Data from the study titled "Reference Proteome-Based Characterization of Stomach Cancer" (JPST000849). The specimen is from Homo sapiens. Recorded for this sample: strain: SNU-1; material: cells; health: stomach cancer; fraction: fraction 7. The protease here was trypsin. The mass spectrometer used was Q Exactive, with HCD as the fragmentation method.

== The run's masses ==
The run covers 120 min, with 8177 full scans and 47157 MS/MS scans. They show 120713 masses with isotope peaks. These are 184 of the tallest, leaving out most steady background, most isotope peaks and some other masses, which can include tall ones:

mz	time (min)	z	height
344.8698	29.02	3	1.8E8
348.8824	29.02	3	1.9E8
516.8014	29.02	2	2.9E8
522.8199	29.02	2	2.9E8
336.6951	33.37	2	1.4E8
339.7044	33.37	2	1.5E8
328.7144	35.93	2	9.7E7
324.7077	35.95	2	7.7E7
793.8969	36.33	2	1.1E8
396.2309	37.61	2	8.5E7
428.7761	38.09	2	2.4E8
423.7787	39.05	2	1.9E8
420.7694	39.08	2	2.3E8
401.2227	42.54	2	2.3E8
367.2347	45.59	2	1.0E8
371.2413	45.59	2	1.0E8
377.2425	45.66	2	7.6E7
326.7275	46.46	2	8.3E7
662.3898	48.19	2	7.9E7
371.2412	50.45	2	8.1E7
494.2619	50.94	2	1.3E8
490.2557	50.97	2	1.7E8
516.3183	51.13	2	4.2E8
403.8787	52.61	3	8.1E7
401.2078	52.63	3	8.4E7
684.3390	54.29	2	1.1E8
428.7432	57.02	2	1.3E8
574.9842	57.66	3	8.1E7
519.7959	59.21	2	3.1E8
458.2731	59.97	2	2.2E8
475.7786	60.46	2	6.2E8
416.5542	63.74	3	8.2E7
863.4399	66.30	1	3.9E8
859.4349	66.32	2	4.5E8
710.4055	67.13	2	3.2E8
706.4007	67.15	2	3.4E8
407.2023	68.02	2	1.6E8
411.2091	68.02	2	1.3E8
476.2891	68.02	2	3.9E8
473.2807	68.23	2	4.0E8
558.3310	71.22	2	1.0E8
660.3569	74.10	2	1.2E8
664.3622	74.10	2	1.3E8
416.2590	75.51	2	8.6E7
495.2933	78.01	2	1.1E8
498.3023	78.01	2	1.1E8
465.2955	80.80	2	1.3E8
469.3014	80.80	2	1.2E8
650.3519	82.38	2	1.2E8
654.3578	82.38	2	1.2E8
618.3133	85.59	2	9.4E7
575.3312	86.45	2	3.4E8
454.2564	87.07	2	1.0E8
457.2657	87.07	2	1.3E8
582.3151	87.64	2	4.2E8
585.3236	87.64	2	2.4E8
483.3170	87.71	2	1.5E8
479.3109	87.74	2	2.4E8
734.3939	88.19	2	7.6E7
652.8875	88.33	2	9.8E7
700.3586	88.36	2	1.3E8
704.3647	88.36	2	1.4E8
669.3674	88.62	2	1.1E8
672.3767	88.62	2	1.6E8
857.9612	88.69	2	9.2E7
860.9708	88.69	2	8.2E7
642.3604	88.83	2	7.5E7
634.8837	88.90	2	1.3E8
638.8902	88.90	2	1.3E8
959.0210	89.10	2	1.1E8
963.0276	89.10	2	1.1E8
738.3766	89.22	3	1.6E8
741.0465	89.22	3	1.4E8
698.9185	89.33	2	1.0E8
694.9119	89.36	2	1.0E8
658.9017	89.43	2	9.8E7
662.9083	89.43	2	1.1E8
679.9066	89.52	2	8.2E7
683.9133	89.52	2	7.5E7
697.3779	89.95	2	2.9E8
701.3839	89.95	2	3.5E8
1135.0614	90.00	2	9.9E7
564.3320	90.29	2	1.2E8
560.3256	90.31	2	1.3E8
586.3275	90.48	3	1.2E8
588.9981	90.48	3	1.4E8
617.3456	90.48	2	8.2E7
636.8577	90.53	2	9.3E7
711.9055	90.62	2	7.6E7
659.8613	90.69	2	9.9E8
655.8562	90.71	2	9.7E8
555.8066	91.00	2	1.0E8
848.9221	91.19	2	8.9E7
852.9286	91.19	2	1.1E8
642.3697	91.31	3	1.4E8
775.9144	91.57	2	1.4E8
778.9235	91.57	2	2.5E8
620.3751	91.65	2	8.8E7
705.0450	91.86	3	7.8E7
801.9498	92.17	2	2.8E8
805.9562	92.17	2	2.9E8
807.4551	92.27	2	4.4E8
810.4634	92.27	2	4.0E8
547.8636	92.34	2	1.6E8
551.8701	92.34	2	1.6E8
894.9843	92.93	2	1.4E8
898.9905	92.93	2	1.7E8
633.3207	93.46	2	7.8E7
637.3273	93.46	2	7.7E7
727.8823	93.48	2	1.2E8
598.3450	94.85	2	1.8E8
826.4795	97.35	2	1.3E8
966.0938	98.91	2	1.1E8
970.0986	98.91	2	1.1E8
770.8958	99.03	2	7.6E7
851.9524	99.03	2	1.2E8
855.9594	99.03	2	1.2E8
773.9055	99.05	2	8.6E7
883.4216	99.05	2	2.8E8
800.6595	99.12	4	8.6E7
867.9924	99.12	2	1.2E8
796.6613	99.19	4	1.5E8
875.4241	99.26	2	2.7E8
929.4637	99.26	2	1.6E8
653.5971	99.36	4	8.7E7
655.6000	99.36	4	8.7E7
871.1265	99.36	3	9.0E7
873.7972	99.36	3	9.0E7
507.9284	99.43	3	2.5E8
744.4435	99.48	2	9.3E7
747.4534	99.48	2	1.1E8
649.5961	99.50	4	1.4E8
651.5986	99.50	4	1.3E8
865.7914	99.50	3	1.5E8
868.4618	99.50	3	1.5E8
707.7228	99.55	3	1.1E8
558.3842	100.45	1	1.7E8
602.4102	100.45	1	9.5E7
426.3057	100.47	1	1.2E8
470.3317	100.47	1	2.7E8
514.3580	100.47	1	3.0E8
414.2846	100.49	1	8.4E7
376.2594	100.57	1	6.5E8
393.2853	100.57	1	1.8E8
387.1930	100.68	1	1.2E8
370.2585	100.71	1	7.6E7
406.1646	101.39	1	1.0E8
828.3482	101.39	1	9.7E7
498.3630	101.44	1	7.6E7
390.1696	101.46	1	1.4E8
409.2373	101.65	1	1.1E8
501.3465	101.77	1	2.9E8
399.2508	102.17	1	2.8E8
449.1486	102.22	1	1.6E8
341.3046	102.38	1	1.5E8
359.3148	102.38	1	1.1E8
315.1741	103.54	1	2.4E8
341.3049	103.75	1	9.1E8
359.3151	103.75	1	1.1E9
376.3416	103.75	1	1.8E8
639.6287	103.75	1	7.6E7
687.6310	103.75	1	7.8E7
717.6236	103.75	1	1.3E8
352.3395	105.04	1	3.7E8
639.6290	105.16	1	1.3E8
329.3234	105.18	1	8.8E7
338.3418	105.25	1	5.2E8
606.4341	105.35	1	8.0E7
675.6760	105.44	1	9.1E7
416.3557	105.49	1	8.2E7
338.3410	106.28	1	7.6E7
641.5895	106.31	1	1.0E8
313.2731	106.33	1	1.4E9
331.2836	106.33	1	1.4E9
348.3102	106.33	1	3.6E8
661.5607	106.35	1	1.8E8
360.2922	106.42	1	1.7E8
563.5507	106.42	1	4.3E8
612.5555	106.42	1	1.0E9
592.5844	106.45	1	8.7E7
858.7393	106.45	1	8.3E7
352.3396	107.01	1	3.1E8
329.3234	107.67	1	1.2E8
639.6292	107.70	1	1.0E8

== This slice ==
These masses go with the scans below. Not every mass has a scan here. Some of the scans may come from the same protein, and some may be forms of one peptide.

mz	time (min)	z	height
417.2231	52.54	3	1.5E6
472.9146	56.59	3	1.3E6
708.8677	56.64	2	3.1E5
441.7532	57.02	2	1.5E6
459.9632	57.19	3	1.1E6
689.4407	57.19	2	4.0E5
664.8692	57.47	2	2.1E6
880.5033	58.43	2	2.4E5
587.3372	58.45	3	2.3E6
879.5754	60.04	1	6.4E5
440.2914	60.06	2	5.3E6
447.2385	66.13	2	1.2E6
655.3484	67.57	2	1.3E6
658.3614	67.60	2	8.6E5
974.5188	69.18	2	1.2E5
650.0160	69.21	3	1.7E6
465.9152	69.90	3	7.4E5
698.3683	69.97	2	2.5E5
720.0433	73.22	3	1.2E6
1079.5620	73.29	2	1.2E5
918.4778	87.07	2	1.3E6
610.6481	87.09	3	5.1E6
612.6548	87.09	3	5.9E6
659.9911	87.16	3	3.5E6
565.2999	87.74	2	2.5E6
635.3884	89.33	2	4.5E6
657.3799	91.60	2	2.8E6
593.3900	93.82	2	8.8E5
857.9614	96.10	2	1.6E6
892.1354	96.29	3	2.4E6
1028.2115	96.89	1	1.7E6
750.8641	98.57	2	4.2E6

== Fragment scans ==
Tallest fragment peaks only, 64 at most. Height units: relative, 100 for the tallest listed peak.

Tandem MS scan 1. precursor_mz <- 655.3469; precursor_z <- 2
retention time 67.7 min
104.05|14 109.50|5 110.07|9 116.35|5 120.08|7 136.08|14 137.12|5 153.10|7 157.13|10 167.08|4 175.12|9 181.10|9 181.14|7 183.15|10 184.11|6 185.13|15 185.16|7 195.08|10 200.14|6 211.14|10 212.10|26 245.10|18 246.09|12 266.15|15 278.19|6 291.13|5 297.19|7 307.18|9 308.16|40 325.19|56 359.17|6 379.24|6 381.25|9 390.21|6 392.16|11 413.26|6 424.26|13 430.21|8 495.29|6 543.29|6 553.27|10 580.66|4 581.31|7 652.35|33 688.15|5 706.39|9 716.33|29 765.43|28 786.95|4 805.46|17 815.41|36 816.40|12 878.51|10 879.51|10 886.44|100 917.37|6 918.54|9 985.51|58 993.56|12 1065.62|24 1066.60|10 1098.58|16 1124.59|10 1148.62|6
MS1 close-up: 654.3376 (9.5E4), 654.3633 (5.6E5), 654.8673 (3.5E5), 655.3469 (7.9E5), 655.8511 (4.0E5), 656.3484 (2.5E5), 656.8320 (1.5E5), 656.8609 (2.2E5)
Plausible peptides:
* NPLVAVYYTNR | near certain
Fragment annotation:
mz,ion
136.08,immonium Y
175.12,y1
183.15,int. PL-CO
184.11,a2
195.08,b2-NH3
211.14,int. PL
212.10,b2
297.19,a3
307.18,b3-H2O
308.16,b3-NH3
325.19,b3
381.25,int. PLVA
390.21,y3
424.26,b4
495.29,b5
553.27,y4
716.33,y5
815.41,y6
886.44,y7
985.51,y8
1098.58,y9

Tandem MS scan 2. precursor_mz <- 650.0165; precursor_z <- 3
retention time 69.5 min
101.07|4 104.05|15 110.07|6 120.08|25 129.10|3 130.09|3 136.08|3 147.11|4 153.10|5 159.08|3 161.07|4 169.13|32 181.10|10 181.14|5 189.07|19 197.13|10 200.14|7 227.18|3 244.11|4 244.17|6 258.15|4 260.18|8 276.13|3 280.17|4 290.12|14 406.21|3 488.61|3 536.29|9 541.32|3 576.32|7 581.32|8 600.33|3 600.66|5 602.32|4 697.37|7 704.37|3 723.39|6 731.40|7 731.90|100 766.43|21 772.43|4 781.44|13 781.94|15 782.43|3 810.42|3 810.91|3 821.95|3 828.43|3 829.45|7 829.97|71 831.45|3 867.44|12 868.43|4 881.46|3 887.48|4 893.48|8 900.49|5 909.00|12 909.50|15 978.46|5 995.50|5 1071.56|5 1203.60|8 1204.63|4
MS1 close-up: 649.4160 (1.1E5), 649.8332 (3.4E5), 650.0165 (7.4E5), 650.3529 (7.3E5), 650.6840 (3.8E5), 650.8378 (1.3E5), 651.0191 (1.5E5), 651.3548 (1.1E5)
Plausible peptides:
* MGTPVPR(+6.02)PPQDMGQIGVR(+6.02) | near certain
Fragment annotation:
mz,ion
101.07,immonium Q
104.05,immonium M
159.08,int. GT
161.07,a2
169.13,int. PV-CO
181.14,y1
189.07,b2
197.13,int. PV
260.18,int. PR(+6.02)
290.12,b3
602.32,y11²⁺
697.37,int. PR(+6.02)PPQD
723.39,y13-NH3²⁺
731.90,y13²⁺
766.43,y7
772.43,y14-H2O²⁺
781.44,y14²⁺
781.94,y14²⁺ iso1
829.97,y15²⁺
881.46,y8
900.49,y17-NH3²⁺
909.00,y17²⁺
909.50,y17²⁺ iso1

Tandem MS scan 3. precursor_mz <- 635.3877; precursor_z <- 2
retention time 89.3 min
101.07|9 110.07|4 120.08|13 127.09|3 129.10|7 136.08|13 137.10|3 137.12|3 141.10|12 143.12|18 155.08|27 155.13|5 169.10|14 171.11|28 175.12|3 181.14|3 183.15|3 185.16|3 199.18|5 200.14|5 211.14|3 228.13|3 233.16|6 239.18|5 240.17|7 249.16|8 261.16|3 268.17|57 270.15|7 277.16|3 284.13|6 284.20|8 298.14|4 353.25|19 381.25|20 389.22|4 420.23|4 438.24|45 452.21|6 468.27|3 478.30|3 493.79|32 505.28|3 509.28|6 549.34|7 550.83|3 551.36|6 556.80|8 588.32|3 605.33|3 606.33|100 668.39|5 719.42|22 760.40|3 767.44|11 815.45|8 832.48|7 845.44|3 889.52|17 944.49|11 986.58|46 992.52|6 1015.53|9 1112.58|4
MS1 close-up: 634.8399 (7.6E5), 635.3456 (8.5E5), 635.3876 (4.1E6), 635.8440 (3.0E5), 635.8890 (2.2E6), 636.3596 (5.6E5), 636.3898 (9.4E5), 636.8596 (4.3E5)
Plausible peptides:
* GLLPGLLPAPADK(+8.01) | near certain
Fragment annotation:
mz,ion
127.09,int. PG-CO
137.12,y1-H2O
141.10,int. PA-CO
143.12,a2
155.08,int. PG
155.13,y1
169.10,int. PA
171.11,b2
183.15,int. LP-CO
211.14,int. LP
268.17,int. LPG
270.15,y2
284.13,int. PAD
284.20,b3
353.25,a4
381.25,b4
420.23,y4-H2O
438.24,y4
452.21,int. PAPAD
478.30,int. PGLLP
493.79,y10²⁺
509.28,y5
549.34,int. PGLLPA
551.36,b6
588.32,y6-H2O
606.33,y6
719.42,y7
889.52,y9
986.58,y10

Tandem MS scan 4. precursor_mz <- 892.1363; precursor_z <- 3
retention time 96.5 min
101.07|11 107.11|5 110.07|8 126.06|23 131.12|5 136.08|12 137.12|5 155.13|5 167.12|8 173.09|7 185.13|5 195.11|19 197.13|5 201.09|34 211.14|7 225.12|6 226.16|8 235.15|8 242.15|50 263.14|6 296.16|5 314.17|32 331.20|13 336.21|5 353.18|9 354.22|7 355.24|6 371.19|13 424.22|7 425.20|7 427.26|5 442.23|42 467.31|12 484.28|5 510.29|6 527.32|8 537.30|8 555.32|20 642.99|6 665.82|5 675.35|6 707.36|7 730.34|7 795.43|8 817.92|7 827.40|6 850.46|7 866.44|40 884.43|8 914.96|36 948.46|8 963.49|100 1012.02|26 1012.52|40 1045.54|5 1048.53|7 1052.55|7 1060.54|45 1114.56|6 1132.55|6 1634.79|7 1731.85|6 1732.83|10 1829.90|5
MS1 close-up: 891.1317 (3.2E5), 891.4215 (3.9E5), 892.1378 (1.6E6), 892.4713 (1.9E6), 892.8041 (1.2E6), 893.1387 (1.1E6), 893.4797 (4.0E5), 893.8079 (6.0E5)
Plausible peptides:
* AELQLPPPPPPGHYGAWAAQELQAK(+8.01) | near certain
Fragment annotation:
mz,ion
101.07,immonium Q
110.07,immonium H
136.08,immonium Y
137.12,y1-H2O
155.13,y1
167.12,int. PP-CO
173.09,a2
195.11,int. PP
201.09,b2
211.14,int. LP
226.16,y2
242.15,int. LQ
296.16,b3-H2O
314.17,b3
336.21,y3-H2O
353.18,int. ELQ-H2O
354.22,y3
355.24,int. LQL
371.19,int. ELQ
424.22,b4-H2O
425.20,b4-NH3
442.23,b4
467.31,y4
484.28,int. ELQL
527.32,a5
537.30,b5-H2O
555.32,b5
795.43,y7
817.92,y15²⁺
866.44,y16²⁺
914.96,y17²⁺
963.49,y18²⁺
1012.02,y19²⁺
1012.52,y19²⁺ iso1
1052.55,y9
1060.54,y20²⁺
1634.79,y15
1731.85,y16

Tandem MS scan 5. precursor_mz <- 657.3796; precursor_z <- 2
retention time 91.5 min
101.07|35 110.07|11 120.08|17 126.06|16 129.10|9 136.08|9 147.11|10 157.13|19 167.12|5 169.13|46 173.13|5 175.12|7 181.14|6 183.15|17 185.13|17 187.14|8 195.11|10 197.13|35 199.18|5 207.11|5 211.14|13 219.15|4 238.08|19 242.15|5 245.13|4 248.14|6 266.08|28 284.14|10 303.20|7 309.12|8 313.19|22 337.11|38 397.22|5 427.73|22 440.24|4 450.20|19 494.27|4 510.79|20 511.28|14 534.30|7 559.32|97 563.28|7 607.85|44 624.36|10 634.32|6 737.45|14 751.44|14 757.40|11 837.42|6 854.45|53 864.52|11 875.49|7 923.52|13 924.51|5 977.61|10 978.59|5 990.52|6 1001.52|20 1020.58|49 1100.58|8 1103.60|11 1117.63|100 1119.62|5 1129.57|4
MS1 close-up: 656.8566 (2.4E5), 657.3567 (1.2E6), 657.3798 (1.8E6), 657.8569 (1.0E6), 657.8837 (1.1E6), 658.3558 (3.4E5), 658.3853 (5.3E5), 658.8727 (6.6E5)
Plausible peptides:
* VPPPWLIAMQR(+6.02) | near certain
Fragment annotation:
mz,ion
101.07,immonium Q
157.13,int. IA-CO
167.12,int. PP-CO
169.13,a2
181.14,y1
185.13,int. IA
195.11,int. PP
197.13,b2
284.14,int. PW
397.22,int. PWL
510.79,y8²⁺
559.32,y9²⁺
607.85,y10²⁺
624.36,y5
737.45,y6
923.52,y7
1020.58,y8
1117.63,y9

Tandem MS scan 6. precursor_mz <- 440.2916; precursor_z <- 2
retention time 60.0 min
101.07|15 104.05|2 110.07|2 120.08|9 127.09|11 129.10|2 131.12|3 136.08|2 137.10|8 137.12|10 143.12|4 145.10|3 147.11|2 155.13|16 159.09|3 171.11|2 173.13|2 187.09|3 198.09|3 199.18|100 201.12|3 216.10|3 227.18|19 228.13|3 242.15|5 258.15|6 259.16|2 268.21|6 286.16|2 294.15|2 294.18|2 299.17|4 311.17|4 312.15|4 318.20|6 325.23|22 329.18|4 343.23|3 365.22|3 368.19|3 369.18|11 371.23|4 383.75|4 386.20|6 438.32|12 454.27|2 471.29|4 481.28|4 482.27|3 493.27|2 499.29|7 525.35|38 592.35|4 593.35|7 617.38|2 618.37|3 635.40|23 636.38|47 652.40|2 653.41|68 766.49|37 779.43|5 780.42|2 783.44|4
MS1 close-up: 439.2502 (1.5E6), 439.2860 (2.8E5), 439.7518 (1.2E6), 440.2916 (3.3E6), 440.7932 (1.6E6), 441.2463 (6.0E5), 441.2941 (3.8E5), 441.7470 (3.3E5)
Plausible peptides:
* LLQSLGLK(+8.01) | near certain
Fragment annotation:
mz,ion
101.07,immonium Q
137.12,y1-H2O
143.12,int. LG-CO
155.13,y1
171.11,int. LG
173.13,int. SL-CO
198.09,int. QS-H2O
199.18,a2
201.12,int. SL
216.10,int. QS
227.18,b2
242.15,int. LQ
258.15,int. SLG
268.21,y2
311.17,int. LQS-H2O
318.20,y6-H2O²⁺
325.23,y3
329.18,int. LQS
371.23,int. SLGL
383.75,y7²⁺
386.20,int. QSLG
438.32,y4
525.35,y5
635.40,y6-H2O
636.38,y6-NH3
653.41,y6
766.49,y7

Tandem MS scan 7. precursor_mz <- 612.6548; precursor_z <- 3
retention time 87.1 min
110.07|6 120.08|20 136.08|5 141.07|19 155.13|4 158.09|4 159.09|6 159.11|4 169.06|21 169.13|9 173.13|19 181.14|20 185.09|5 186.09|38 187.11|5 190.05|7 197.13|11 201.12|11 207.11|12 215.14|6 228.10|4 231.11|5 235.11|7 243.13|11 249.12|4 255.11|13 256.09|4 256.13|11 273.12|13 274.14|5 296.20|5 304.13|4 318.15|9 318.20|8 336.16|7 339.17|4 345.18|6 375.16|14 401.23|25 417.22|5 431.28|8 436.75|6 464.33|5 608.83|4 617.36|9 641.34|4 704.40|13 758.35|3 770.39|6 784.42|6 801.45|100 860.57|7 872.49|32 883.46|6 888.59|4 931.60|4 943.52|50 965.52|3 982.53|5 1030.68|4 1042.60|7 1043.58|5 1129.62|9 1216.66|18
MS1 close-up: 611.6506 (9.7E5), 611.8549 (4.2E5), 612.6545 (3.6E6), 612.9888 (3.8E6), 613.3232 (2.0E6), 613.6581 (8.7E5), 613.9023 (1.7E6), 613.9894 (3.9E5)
Plausible peptides:
* ANSFTVSSVAAPSWLHR(+6.02) | near certain
Fragment annotation:
mz,ion
110.07,immonium H
120.08,immonium F
158.09,a2
159.09,immonium W
159.11,int. VS-CO
169.06,b2-NH3
173.13,int. TV-CO
181.14,y1
185.09,int. PS
186.09,b2
187.11,int. VS
201.12,int. TV
207.11,int. SF-CO
231.11,int. FT-H2O
235.11,int. SF
249.12,int. FT
255.11,b3-H2O
256.09,b3-NH3
256.13,int. APS
273.12,b3
274.14,int. VSS
318.15,int. SFT-H2O
318.20,y2
336.16,int. SFT
345.18,int. SSVA
401.23,y6²⁺
431.28,y3
436.75,y7²⁺
608.83,y11²⁺
617.36,y4
704.40,y5
784.42,y6-NH3
801.45,y6
872.49,y7
943.52,y8
1042.60,y9
1129.62,y10
1216.66,y11

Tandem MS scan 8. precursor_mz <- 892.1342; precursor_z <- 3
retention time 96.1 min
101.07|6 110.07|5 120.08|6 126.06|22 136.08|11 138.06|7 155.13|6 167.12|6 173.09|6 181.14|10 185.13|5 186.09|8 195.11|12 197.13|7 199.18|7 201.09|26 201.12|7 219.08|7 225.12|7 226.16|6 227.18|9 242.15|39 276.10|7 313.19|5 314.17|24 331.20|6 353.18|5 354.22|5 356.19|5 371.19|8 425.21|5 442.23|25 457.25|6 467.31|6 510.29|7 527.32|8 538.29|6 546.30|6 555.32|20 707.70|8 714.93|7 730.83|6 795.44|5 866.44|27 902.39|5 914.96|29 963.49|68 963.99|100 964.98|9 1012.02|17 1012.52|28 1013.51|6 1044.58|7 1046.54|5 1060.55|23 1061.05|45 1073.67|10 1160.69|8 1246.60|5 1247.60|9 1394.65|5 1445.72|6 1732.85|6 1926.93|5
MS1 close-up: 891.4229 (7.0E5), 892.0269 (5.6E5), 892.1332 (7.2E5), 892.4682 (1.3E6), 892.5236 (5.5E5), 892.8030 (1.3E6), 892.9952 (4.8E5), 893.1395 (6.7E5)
Same precursor as scan 4 and at about the same time. Recurring here: scan 4's y3, y4, y7, y16²⁺, y17²⁺, y18²⁺, y19²⁺ and y20²⁺.
Plausible peptides:
* AELQLPPPPPPGHYGAWAAQELQAK(+8.01) | near certain
Fragment annotation:
mz,ion
101.07,immonium Q
110.07,immonium H
136.08,immonium Y
155.13,y1
173.09,a2
201.09,b2
226.16,y2
313.19,int. LQA
314.17,b3
353.18,int. ELQ-H2O
354.22,y3
371.19,int. ELQ
425.21,b4-NH3
442.23,b4
467.31,y4
527.32,a5
538.29,b5-NH3
555.32,b5
795.44,y7
866.44,y16²⁺
914.96,y17²⁺
963.49,y18²⁺
963.99,y18²⁺ iso1
1012.02,y19²⁺
1012.52,y19²⁺ iso1
1060.55,y20²⁺
1061.05,y20²⁺ iso1

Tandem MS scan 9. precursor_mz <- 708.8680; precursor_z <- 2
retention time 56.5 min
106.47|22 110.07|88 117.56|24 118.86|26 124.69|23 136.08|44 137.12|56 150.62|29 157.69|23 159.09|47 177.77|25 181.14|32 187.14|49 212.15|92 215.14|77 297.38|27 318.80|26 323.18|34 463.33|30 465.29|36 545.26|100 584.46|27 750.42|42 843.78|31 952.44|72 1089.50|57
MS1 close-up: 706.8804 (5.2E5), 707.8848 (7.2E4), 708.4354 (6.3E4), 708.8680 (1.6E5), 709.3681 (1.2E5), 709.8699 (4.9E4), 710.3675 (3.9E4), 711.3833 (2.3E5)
Plausible peptides:
* LTIHGDLYYEGK(+8.01) | likely
Fragment annotation:
mz,ion
110.07,immonium H
136.08,immonium Y
137.12,y1-H2O
187.14,a2
212.15,y2
215.14,b2
323.18,y3-H2O
465.29,b4
545.26,y9²⁺
750.42,b7
952.44,y8
1089.50,y9

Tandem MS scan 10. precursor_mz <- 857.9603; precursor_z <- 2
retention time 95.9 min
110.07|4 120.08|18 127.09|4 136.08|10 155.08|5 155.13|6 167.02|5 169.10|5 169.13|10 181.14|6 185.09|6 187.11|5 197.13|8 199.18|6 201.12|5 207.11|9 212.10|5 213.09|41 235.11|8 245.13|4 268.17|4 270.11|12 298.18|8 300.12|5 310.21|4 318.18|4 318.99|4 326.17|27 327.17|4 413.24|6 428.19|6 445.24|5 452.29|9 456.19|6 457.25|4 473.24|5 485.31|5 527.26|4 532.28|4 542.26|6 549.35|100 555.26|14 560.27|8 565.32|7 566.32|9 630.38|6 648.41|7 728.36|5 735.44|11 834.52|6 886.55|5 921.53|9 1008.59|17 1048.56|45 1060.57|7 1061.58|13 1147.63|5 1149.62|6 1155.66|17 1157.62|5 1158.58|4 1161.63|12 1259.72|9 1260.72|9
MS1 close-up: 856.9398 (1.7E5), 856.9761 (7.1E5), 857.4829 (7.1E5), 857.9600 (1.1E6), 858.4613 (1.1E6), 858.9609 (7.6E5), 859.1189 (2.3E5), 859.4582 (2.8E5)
Plausible peptides:
* FSPDIFSSVSVPPSLK(+8.01) | near certain
Fragment annotation:
mz,ion
120.08,immonium F
155.13,y1
207.11,a2
235.11,b2
298.18,int. PSL
300.12,int. SPD
326.17,int. PDI
452.29,y4
473.24,int. PDIF
532.28,a5
542.26,b5-H2O
549.35,y5
560.27,b5
648.41,y6
735.44,y7
834.52,y8
921.53,y9
1008.59,y10
1155.66,y11

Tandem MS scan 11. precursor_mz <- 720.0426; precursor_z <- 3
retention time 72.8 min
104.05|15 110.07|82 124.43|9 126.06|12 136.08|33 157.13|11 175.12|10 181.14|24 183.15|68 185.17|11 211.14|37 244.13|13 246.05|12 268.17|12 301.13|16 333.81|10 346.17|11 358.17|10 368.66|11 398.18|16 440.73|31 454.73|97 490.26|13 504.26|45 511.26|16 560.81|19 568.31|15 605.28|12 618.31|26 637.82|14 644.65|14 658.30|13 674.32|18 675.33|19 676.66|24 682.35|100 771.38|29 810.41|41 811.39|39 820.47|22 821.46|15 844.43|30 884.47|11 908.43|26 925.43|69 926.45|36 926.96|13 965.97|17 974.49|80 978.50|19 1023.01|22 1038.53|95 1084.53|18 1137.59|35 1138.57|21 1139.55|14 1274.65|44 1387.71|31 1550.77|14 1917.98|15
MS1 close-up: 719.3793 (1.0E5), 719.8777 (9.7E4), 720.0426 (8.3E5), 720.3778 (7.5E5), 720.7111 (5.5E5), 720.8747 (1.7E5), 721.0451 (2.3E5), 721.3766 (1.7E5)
Plausible peptides:
* IPPYHYIHVLDQNSNVSR(+6.02) | near certain
Fragment annotation:
mz,ion
110.07,immonium H
136.08,immonium Y
175.12,y3-H2O²⁺
181.14,y1
183.15,a2
211.14,b2
268.17,y2
358.17,int. PPY
398.18,int. PYH
511.26,b8²⁺
560.81,b9²⁺
568.31,y5
637.82,y11²⁺
658.30,int. PPYHY
674.32,int. PYHYI
682.35,y6
771.38,b6
810.41,y7
844.43,y14²⁺
884.47,b7
908.43,y8-NH3
925.43,y8
965.97,y16-NH3²⁺
974.49,y16²⁺
1023.01,y17²⁺
1038.53,y9
1137.59,y10
1274.65,y11

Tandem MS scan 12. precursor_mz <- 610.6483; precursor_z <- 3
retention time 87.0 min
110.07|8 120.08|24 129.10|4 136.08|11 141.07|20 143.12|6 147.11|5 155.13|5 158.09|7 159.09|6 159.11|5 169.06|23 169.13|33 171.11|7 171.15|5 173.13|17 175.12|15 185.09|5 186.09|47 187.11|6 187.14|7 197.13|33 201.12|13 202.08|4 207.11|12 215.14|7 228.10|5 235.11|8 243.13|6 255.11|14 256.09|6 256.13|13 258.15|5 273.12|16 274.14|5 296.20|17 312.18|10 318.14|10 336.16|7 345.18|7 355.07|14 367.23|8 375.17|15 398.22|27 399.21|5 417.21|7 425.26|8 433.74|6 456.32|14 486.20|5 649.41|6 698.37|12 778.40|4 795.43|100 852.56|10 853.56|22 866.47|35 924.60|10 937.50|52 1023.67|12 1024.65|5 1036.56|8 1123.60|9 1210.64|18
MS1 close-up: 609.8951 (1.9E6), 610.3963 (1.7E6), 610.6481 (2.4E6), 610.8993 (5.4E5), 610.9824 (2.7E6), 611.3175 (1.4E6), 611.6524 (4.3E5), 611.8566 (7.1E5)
Relative to scan 7, this peptide measures about 6.02 Da lighter. Recurring here: that scan's b2 and b3. Shifted by that mass: scan 7's y1 to 175.12, y2 to 312.18, y3 to 425.26, y5 to 698.37, y6 to 795.43.
Plausible peptides:
* ANSFTVSSVAAPSWLHR | near certain
Fragment annotation:
mz,ion
110.07,immonium H
120.08,immonium F
143.12,int. VA-CO
158.09,a2
159.09,immonium W
159.11,int. VS-CO
169.06,b2-NH3
171.11,int. VA
173.13,int. TV-CO
175.12,y1
185.09,int. PS
186.09,b2
187.11,int. VS
201.12,int. TV
202.08,int. NS
207.11,int. SF-CO
235.11,int. SF
255.11,b3-H2O
256.09,b3-NH3
256.13,int. APS
258.15,int. SVA
273.12,b3
274.14,int. VSS
312.18,y2
318.14,int. SFT-H2O
336.16,int. SFT
345.18,int. SSVA
398.22,y6²⁺
425.26,y3
433.74,y7²⁺
698.37,y5
778.40,y6-NH3
795.43,y6
866.47,y7
937.50,y8
1123.60,y10
1210.64,y11

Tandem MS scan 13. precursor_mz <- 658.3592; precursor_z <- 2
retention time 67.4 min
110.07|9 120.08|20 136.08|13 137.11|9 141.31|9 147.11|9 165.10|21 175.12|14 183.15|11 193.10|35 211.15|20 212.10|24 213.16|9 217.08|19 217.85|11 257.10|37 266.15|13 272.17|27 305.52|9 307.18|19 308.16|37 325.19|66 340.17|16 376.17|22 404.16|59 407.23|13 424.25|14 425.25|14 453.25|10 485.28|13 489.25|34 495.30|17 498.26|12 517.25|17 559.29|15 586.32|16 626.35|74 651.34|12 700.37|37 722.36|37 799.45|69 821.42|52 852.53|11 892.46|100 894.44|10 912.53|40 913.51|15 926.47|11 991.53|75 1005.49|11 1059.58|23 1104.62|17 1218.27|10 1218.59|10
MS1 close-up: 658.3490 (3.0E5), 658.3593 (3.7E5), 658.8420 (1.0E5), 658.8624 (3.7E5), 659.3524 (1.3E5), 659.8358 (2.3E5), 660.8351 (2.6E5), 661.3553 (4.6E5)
Against scan 1, this peptide measures about 6.02 Da heavier. Shared peaks include scan 1's b2, b3, b4 and b5. Moved by the same mass: that scan's y4 to 559.29, y5 to 722.36, y6 to 821.42, y7 to 892.46, y8 to 991.53.
Plausible peptides:
* NPLVAVYYTNR(+6.02) | near certain
Fragment annotation:
mz,ion
136.08,immonium Y
212.10,b2
307.18,b3-H2O
308.16,b3-NH3
325.19,b3
407.23,b4-NH3
424.25,b4
495.30,b5
559.29,y4
722.36,y5
821.42,y6
892.46,y7
991.53,y8
1104.62,y9

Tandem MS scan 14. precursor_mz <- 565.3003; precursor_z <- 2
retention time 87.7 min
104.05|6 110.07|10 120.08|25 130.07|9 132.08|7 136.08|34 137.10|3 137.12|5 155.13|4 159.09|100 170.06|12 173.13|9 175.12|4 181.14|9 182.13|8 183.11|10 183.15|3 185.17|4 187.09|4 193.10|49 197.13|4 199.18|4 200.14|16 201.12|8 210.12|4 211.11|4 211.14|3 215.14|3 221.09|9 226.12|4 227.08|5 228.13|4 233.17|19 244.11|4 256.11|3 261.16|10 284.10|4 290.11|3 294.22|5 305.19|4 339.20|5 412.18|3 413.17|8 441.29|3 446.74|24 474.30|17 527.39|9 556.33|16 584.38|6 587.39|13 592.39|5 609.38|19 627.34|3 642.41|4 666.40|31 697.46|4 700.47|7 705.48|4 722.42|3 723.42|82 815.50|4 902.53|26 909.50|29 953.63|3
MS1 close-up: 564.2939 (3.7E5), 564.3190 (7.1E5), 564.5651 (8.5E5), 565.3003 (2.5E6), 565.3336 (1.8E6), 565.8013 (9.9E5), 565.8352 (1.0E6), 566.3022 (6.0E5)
Plausible peptides:
* GYWGGPAFLR(+6.02) | near certain
Fragment annotation:
mz,ion
120.08,immonium F
136.08,immonium Y
159.09,immonium W
181.14,y1
193.10,a2
221.09,b2
226.12,int. GPA
233.17,int. FL-CO
244.11,int. WG
261.16,int. FL
294.22,y2
305.19,y5²⁺
441.29,y3
446.74,y8-NH3²⁺
609.38,y5
666.40,y6
723.42,y7
909.50,y8

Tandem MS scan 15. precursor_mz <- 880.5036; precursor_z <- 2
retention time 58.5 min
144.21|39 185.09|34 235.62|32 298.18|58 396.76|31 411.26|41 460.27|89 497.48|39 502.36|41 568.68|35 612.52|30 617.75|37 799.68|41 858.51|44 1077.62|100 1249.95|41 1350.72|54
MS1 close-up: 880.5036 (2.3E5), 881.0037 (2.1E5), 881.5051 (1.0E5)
Plausible peptides:
* SPLLAGGSPPQPVVPAHK(+8.01) | very likely
Fragment annotation:
mz,ion
185.09,b2
298.18,b3
411.26,b4
460.27,y4
1077.62,y10

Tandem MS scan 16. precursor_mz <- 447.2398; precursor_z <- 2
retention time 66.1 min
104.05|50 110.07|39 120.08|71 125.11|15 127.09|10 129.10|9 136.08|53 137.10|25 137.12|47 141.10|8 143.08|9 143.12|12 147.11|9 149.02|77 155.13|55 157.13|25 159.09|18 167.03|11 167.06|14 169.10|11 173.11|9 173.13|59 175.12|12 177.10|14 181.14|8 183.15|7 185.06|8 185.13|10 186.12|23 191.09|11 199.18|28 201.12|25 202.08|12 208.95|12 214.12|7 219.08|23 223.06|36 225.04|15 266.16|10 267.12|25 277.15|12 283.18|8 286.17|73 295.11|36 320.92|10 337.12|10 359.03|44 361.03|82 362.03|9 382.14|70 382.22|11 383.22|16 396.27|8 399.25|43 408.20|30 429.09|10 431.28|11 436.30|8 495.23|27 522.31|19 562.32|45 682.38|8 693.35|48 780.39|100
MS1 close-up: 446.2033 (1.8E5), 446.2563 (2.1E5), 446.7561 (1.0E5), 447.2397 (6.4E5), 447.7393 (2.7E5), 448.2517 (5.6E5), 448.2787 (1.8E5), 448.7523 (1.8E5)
Plausible peptides:
* LSMYLMK(+8.01) | near certain
Fragment annotation:
mz,ion
104.05,immonium M
136.08,immonium Y
137.12,y1-H2O
155.13,y1
173.13,a2
201.12,b2
286.17,y2
382.14,int. SMY
399.25,y3
408.20,int. MYL
495.23,b4
562.32,y4
693.35,y5
780.39,y6

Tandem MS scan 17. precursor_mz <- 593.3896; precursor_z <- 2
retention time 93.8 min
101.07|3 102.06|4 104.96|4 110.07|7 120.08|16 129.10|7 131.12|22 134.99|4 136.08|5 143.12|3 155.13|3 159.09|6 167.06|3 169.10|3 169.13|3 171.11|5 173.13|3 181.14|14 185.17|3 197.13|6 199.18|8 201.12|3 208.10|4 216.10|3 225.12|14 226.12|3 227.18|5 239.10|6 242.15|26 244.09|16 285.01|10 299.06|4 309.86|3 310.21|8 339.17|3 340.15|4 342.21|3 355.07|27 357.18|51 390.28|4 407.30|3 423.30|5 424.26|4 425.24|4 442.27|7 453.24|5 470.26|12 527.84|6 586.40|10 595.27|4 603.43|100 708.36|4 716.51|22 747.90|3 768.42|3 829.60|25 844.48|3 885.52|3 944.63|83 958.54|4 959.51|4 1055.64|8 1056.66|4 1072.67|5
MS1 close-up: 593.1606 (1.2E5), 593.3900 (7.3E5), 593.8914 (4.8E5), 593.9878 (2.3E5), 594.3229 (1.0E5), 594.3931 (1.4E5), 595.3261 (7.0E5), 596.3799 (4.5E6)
Plausible peptides:
* IQDLIPVLLR(+6.02) | near certain
Fragment annotation:
mz,ion
101.07,immonium Q
169.13,int. PV-CO
181.14,y1
197.13,int. PV
199.18,int. LI-CO
216.10,int. QD-CO
225.12,b2-NH3
227.18,int. LI
242.15,b2
244.09,int. QD
310.21,int. IPV
339.17,b3-H2O
340.15,b3-NH3
357.18,b3
390.28,y3-NH3
407.30,y3
423.30,int. LIPV
442.27,a4
453.24,b4-NH3
470.26,b4
527.84,y9-H2O²⁺
586.40,y5-NH3
603.43,y5
716.51,y6
829.60,y7
944.63,y8
1055.64,y9-NH3
1072.67,y9

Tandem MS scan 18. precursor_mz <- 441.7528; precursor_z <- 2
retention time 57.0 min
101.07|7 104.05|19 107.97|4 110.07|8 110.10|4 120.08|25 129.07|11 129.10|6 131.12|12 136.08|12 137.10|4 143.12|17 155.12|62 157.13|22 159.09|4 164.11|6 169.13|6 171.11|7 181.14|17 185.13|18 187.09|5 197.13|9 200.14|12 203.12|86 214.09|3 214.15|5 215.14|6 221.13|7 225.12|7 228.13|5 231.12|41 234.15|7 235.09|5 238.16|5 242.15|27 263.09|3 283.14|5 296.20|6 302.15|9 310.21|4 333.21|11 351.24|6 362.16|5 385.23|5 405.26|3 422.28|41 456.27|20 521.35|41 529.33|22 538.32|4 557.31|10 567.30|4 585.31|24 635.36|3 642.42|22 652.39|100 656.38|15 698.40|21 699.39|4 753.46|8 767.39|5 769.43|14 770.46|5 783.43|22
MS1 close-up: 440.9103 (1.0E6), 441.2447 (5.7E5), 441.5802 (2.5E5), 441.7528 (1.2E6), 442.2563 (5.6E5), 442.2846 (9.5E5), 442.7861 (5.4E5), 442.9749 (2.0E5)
Plausible peptides:
* VMMVALGR(+6.02) | near certain
Fragment annotation:
mz,ion
104.05,immonium M
143.12,int. VA-CO
157.13,int. AL-CO
164.11,y1-NH3
171.11,int. VA
181.14,y1
185.13,int. AL
203.12,a2
221.13,y2-NH3
231.12,b2
235.09,int. MM-CO
238.16,y2
242.15,int. ALG
263.09,int. MM
302.15,int. MVA
351.24,y3
362.16,b3
405.26,y4-NH3
422.28,y4
521.35,y5
635.36,y6-NH3
652.39,y6
783.43,y7

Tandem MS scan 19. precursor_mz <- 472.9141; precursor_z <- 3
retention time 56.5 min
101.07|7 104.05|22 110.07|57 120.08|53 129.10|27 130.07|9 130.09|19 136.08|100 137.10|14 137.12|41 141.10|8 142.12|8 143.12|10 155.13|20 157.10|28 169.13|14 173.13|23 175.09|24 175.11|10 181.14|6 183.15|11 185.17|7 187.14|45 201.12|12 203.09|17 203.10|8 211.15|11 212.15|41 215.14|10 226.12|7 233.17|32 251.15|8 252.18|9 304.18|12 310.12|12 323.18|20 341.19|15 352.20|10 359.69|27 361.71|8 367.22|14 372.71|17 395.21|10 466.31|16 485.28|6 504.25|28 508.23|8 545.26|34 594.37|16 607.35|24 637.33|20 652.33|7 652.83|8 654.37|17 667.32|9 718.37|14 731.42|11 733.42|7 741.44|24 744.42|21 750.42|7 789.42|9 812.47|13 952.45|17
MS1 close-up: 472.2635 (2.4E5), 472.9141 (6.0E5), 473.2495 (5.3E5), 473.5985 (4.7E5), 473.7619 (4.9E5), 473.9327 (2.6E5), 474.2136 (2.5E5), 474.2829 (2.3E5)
Plausible peptides:
* LTIHGDLYYEGK(+8.01) | near certain
Fragment annotation:
mz,ion
110.07,immonium H
136.08,immonium Y
137.12,y1-H2O
155.13,y1
187.14,a2
212.15,y2
215.14,b2
310.12,int. HGD
323.18,y3-H2O
341.19,y3
352.20,int. TIH
504.25,y4
545.26,y9²⁺
637.33,b6
652.33,y11²⁺
652.83,y11²⁺ iso1
667.32,y5
750.42,b7
952.45,y8

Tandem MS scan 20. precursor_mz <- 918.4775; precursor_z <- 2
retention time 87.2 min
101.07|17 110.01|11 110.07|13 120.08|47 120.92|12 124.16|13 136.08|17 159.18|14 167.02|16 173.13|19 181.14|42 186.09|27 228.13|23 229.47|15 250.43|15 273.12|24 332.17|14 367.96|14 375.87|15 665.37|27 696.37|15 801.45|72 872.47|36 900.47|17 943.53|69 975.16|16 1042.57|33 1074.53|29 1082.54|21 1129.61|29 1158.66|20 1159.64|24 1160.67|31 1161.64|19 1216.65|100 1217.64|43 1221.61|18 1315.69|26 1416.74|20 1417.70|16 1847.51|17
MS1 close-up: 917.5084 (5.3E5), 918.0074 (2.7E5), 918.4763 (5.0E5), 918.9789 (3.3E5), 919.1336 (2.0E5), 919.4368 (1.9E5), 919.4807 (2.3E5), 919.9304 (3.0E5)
The same neutral mass as scan 7, in a different charge state and at about the same time. The peaks in common include scan 7's b2, b3, y1, y6, y7, y8, y10 and y11.
Plausible peptides:
* ANSFTVSSVAAPSWLHR(+6.02) | near certain
Fragment annotation:
mz,ion
110.07,immonium H
120.08,immonium F
181.14,y1
186.09,b2
273.12,b3
801.45,y6
872.47,y7
943.53,y8
1042.57,y9
1129.61,y10
1216.65,y11
1416.74,y13

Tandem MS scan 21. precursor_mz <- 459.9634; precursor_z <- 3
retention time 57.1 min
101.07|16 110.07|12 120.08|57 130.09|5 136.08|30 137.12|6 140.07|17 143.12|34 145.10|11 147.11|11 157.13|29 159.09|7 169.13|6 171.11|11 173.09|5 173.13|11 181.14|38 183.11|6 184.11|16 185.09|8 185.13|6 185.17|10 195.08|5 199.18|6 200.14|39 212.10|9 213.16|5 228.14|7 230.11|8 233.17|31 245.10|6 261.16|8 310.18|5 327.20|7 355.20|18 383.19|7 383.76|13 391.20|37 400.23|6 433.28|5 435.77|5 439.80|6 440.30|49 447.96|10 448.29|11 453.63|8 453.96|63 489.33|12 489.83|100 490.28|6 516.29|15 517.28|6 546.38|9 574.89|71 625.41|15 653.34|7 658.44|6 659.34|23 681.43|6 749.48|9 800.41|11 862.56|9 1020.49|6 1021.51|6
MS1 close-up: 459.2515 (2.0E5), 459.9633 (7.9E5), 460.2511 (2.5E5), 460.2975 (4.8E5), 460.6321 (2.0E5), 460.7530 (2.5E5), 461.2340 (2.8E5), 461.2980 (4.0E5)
Plausible peptides:
* QTGIVLNR(+6.02)PVLR(+6.02) | near certain
Fragment annotation:
mz,ion
101.07,a1
143.12,int. GI-CO
171.11,int. GI
181.14,y1
185.17,int. IV-CO
200.14,int. LN-CO
212.10,b2-H2O
213.16,int. IV
228.14,int. LN
230.11,b2
327.20,int. VLN
383.19,b4-NH3
383.76,y6²⁺
435.77,b8-H2O²⁺
440.30,y7²⁺
453.96,precursor-H2O³⁺
489.83,y8²⁺
546.38,y9²⁺
574.89,y10²⁺
625.41,y11²⁺
749.48,y6-NH3
862.56,y7-NH3

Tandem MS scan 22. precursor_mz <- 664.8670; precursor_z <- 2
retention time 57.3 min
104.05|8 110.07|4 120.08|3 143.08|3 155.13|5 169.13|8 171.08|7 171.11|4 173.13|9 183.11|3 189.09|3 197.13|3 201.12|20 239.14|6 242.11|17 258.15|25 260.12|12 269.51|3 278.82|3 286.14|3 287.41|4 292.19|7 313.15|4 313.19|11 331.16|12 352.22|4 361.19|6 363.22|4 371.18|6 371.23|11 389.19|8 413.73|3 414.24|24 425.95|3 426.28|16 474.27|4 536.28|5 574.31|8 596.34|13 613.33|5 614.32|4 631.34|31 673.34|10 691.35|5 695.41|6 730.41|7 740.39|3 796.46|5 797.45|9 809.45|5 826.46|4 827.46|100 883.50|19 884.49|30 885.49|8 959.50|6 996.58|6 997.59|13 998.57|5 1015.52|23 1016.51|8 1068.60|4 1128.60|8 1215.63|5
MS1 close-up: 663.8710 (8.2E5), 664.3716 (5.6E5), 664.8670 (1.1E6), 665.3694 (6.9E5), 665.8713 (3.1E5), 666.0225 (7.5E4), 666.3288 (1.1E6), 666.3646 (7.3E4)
Plausible peptides:
* ISLGMPVGPNAHK(+8.01) | near certain
Fragment annotation:
mz,ion
104.05,immonium M
110.07,immonium H
155.13,y1
169.13,int. PV-CO
171.11,int. LG
173.13,a2
183.11,b2-H2O
197.13,int. PV
201.12,b2
258.15,int. SLG
292.19,y2
363.22,y3
371.23,b4
389.19,int. SLGM
414.24,y8²⁺
536.28,int. PVGPNA
574.31,y5
614.32,y6-NH3
631.34,y6
730.41,y7
827.46,y8
1015.52,y10
1128.60,y11
1215.63,y12

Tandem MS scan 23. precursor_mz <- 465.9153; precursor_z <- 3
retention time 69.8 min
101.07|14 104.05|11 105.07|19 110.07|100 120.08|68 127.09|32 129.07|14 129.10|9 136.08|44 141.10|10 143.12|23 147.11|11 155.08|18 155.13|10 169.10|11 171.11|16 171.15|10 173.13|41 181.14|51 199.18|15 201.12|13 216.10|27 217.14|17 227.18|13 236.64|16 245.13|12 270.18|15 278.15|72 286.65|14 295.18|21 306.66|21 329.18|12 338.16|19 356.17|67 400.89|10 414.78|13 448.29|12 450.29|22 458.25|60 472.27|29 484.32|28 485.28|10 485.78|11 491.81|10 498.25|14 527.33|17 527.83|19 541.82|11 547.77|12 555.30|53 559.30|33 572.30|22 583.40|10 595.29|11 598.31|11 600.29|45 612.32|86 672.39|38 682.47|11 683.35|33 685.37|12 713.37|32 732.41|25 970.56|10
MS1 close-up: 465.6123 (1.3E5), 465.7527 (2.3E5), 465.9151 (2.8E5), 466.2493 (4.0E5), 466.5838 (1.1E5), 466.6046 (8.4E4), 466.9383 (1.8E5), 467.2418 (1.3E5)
Plausible peptides:
* AFHPFIAGPYNR(+6.02) | near certain
Fragment annotation:
mz,ion
101.07,int. AG-CO
110.07,immonium H
120.08,immonium F
127.09,int. GP-CO
129.07,int. AG
136.08,immonium Y
155.08,int. GP
181.14,y1
217.14,int. PF-CO
245.13,int. PF
278.15,y4²⁺
295.18,y2
306.66,y5²⁺
338.16,b3-H2O
356.17,b3
458.25,y3
555.30,y4
572.30,a5
600.29,b5
612.32,y5
683.35,y6
713.37,b6

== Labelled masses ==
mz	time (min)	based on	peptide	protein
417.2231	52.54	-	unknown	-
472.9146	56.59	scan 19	LTIHGDLYYEGK(+8.01)	SF3B2
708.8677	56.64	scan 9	LTIHGDLYYEGK(+8.01) (uncertain)	SF3B2, if the peptide is right
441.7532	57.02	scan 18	VMMVALGR(+6.02)	MRTO4
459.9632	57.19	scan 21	QTGIVLNR(+6.02)PVLR(+6.02)	SF3B2
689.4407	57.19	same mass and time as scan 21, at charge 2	QTGIVLNR(+6.02)PVLR(+6.02)	SF3B2
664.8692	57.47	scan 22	ISLGMPVGPNAHK(+8.01)	SF3B2
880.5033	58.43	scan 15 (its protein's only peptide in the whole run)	SPLLAGGSPPQPVVPAHK(+8.01)	NUP35 (rests on one peptide)
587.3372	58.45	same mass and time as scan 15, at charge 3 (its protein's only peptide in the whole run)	SPLLAGGSPPQPVVPAHK(+8.01)	NUP35 (rests on one peptide)
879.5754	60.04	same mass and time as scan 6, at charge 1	LLQSLGLK(+8.01)	MVP
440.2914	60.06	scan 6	LLQSLGLK(+8.01)	MVP
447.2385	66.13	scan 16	LSMYLMK(+8.01)	SQOR
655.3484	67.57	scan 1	NPLVAVYYTNR	STUB1
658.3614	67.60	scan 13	NPLVAVYYTNR(+6.02)	STUB1
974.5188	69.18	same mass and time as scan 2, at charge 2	MGTPVPR(+6.02)PPQDMGQIGVR(+6.02)	SF3B2
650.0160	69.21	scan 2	MGTPVPR(+6.02)PPQDMGQIGVR(+6.02)	SF3B2
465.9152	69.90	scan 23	AFHPFIAGPYNR(+6.02)	HDLBP
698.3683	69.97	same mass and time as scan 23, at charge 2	AFHPFIAGPYNR(+6.02)	HDLBP
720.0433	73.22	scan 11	IPPYHYIHVLDQNSNVSR(+6.02)	MVP
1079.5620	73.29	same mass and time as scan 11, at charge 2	IPPYHYIHVLDQNSNVSR(+6.02)	MVP
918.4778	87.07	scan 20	ANSFTVSSVAAPSWLHR(+6.02)	HDLBP
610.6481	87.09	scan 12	ANSFTVSSVAAPSWLHR	HDLBP
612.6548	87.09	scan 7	ANSFTVSSVAAPSWLHR(+6.02)	HDLBP
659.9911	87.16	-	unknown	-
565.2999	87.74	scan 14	GYWGGPAFLR(+6.02)	SQOR
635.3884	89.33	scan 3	GLLPGLLPAPADK(+8.01)	EDC4
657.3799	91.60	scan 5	VPPPWLIAMQR(+6.02)	SF3B2
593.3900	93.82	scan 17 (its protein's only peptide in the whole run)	IQDLIPVLLR(+6.02)	COQ8B (rests on one peptide)
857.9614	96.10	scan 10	FSPDIFSSVSVPPSLK(+8.01)	EDC4
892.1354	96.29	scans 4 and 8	AELQLPPPPPPGHYGAWAAQELQAK(+8.01)	SF3B2
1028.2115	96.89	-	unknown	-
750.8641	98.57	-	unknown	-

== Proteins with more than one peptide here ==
- Scans 2, 4, 5, 8, 19, 21 and 22: 6 peptides of Splicing factor 3B subunit 2 (SF3B2, Q13435). These scans cover residues 11-35, 60-71, 199-216, 584-595 and 615-638 of its 895 residues. Scan 9 may belong here too.
- Scans 3 and 10: 2 peptides of Enhancer of mRNA-decapping protein 4 (EDC4, Q6P2E9). These scans cover residues 396-411 and 679-691 of its 1401 residues.
- Scans 6 and 11: 2 peptides of Major vault protein (MVP, Q14764). These scans cover residues 10-27 and 821-828 of its 893 residues.
- Scans 7, 12, 20 and 23: 2 peptides of Vigilin (HDLBP, Q00341). These scans cover residues 232-243 and 361-377 of its 1268 residues.
- Scans 14 and 16: 2 peptides of Sulfide:quinone oxidoreductase, mitochondrial (SQOR, Q9Y6N5). These scans cover residues 412-418 and 433-442 of its 450 residues.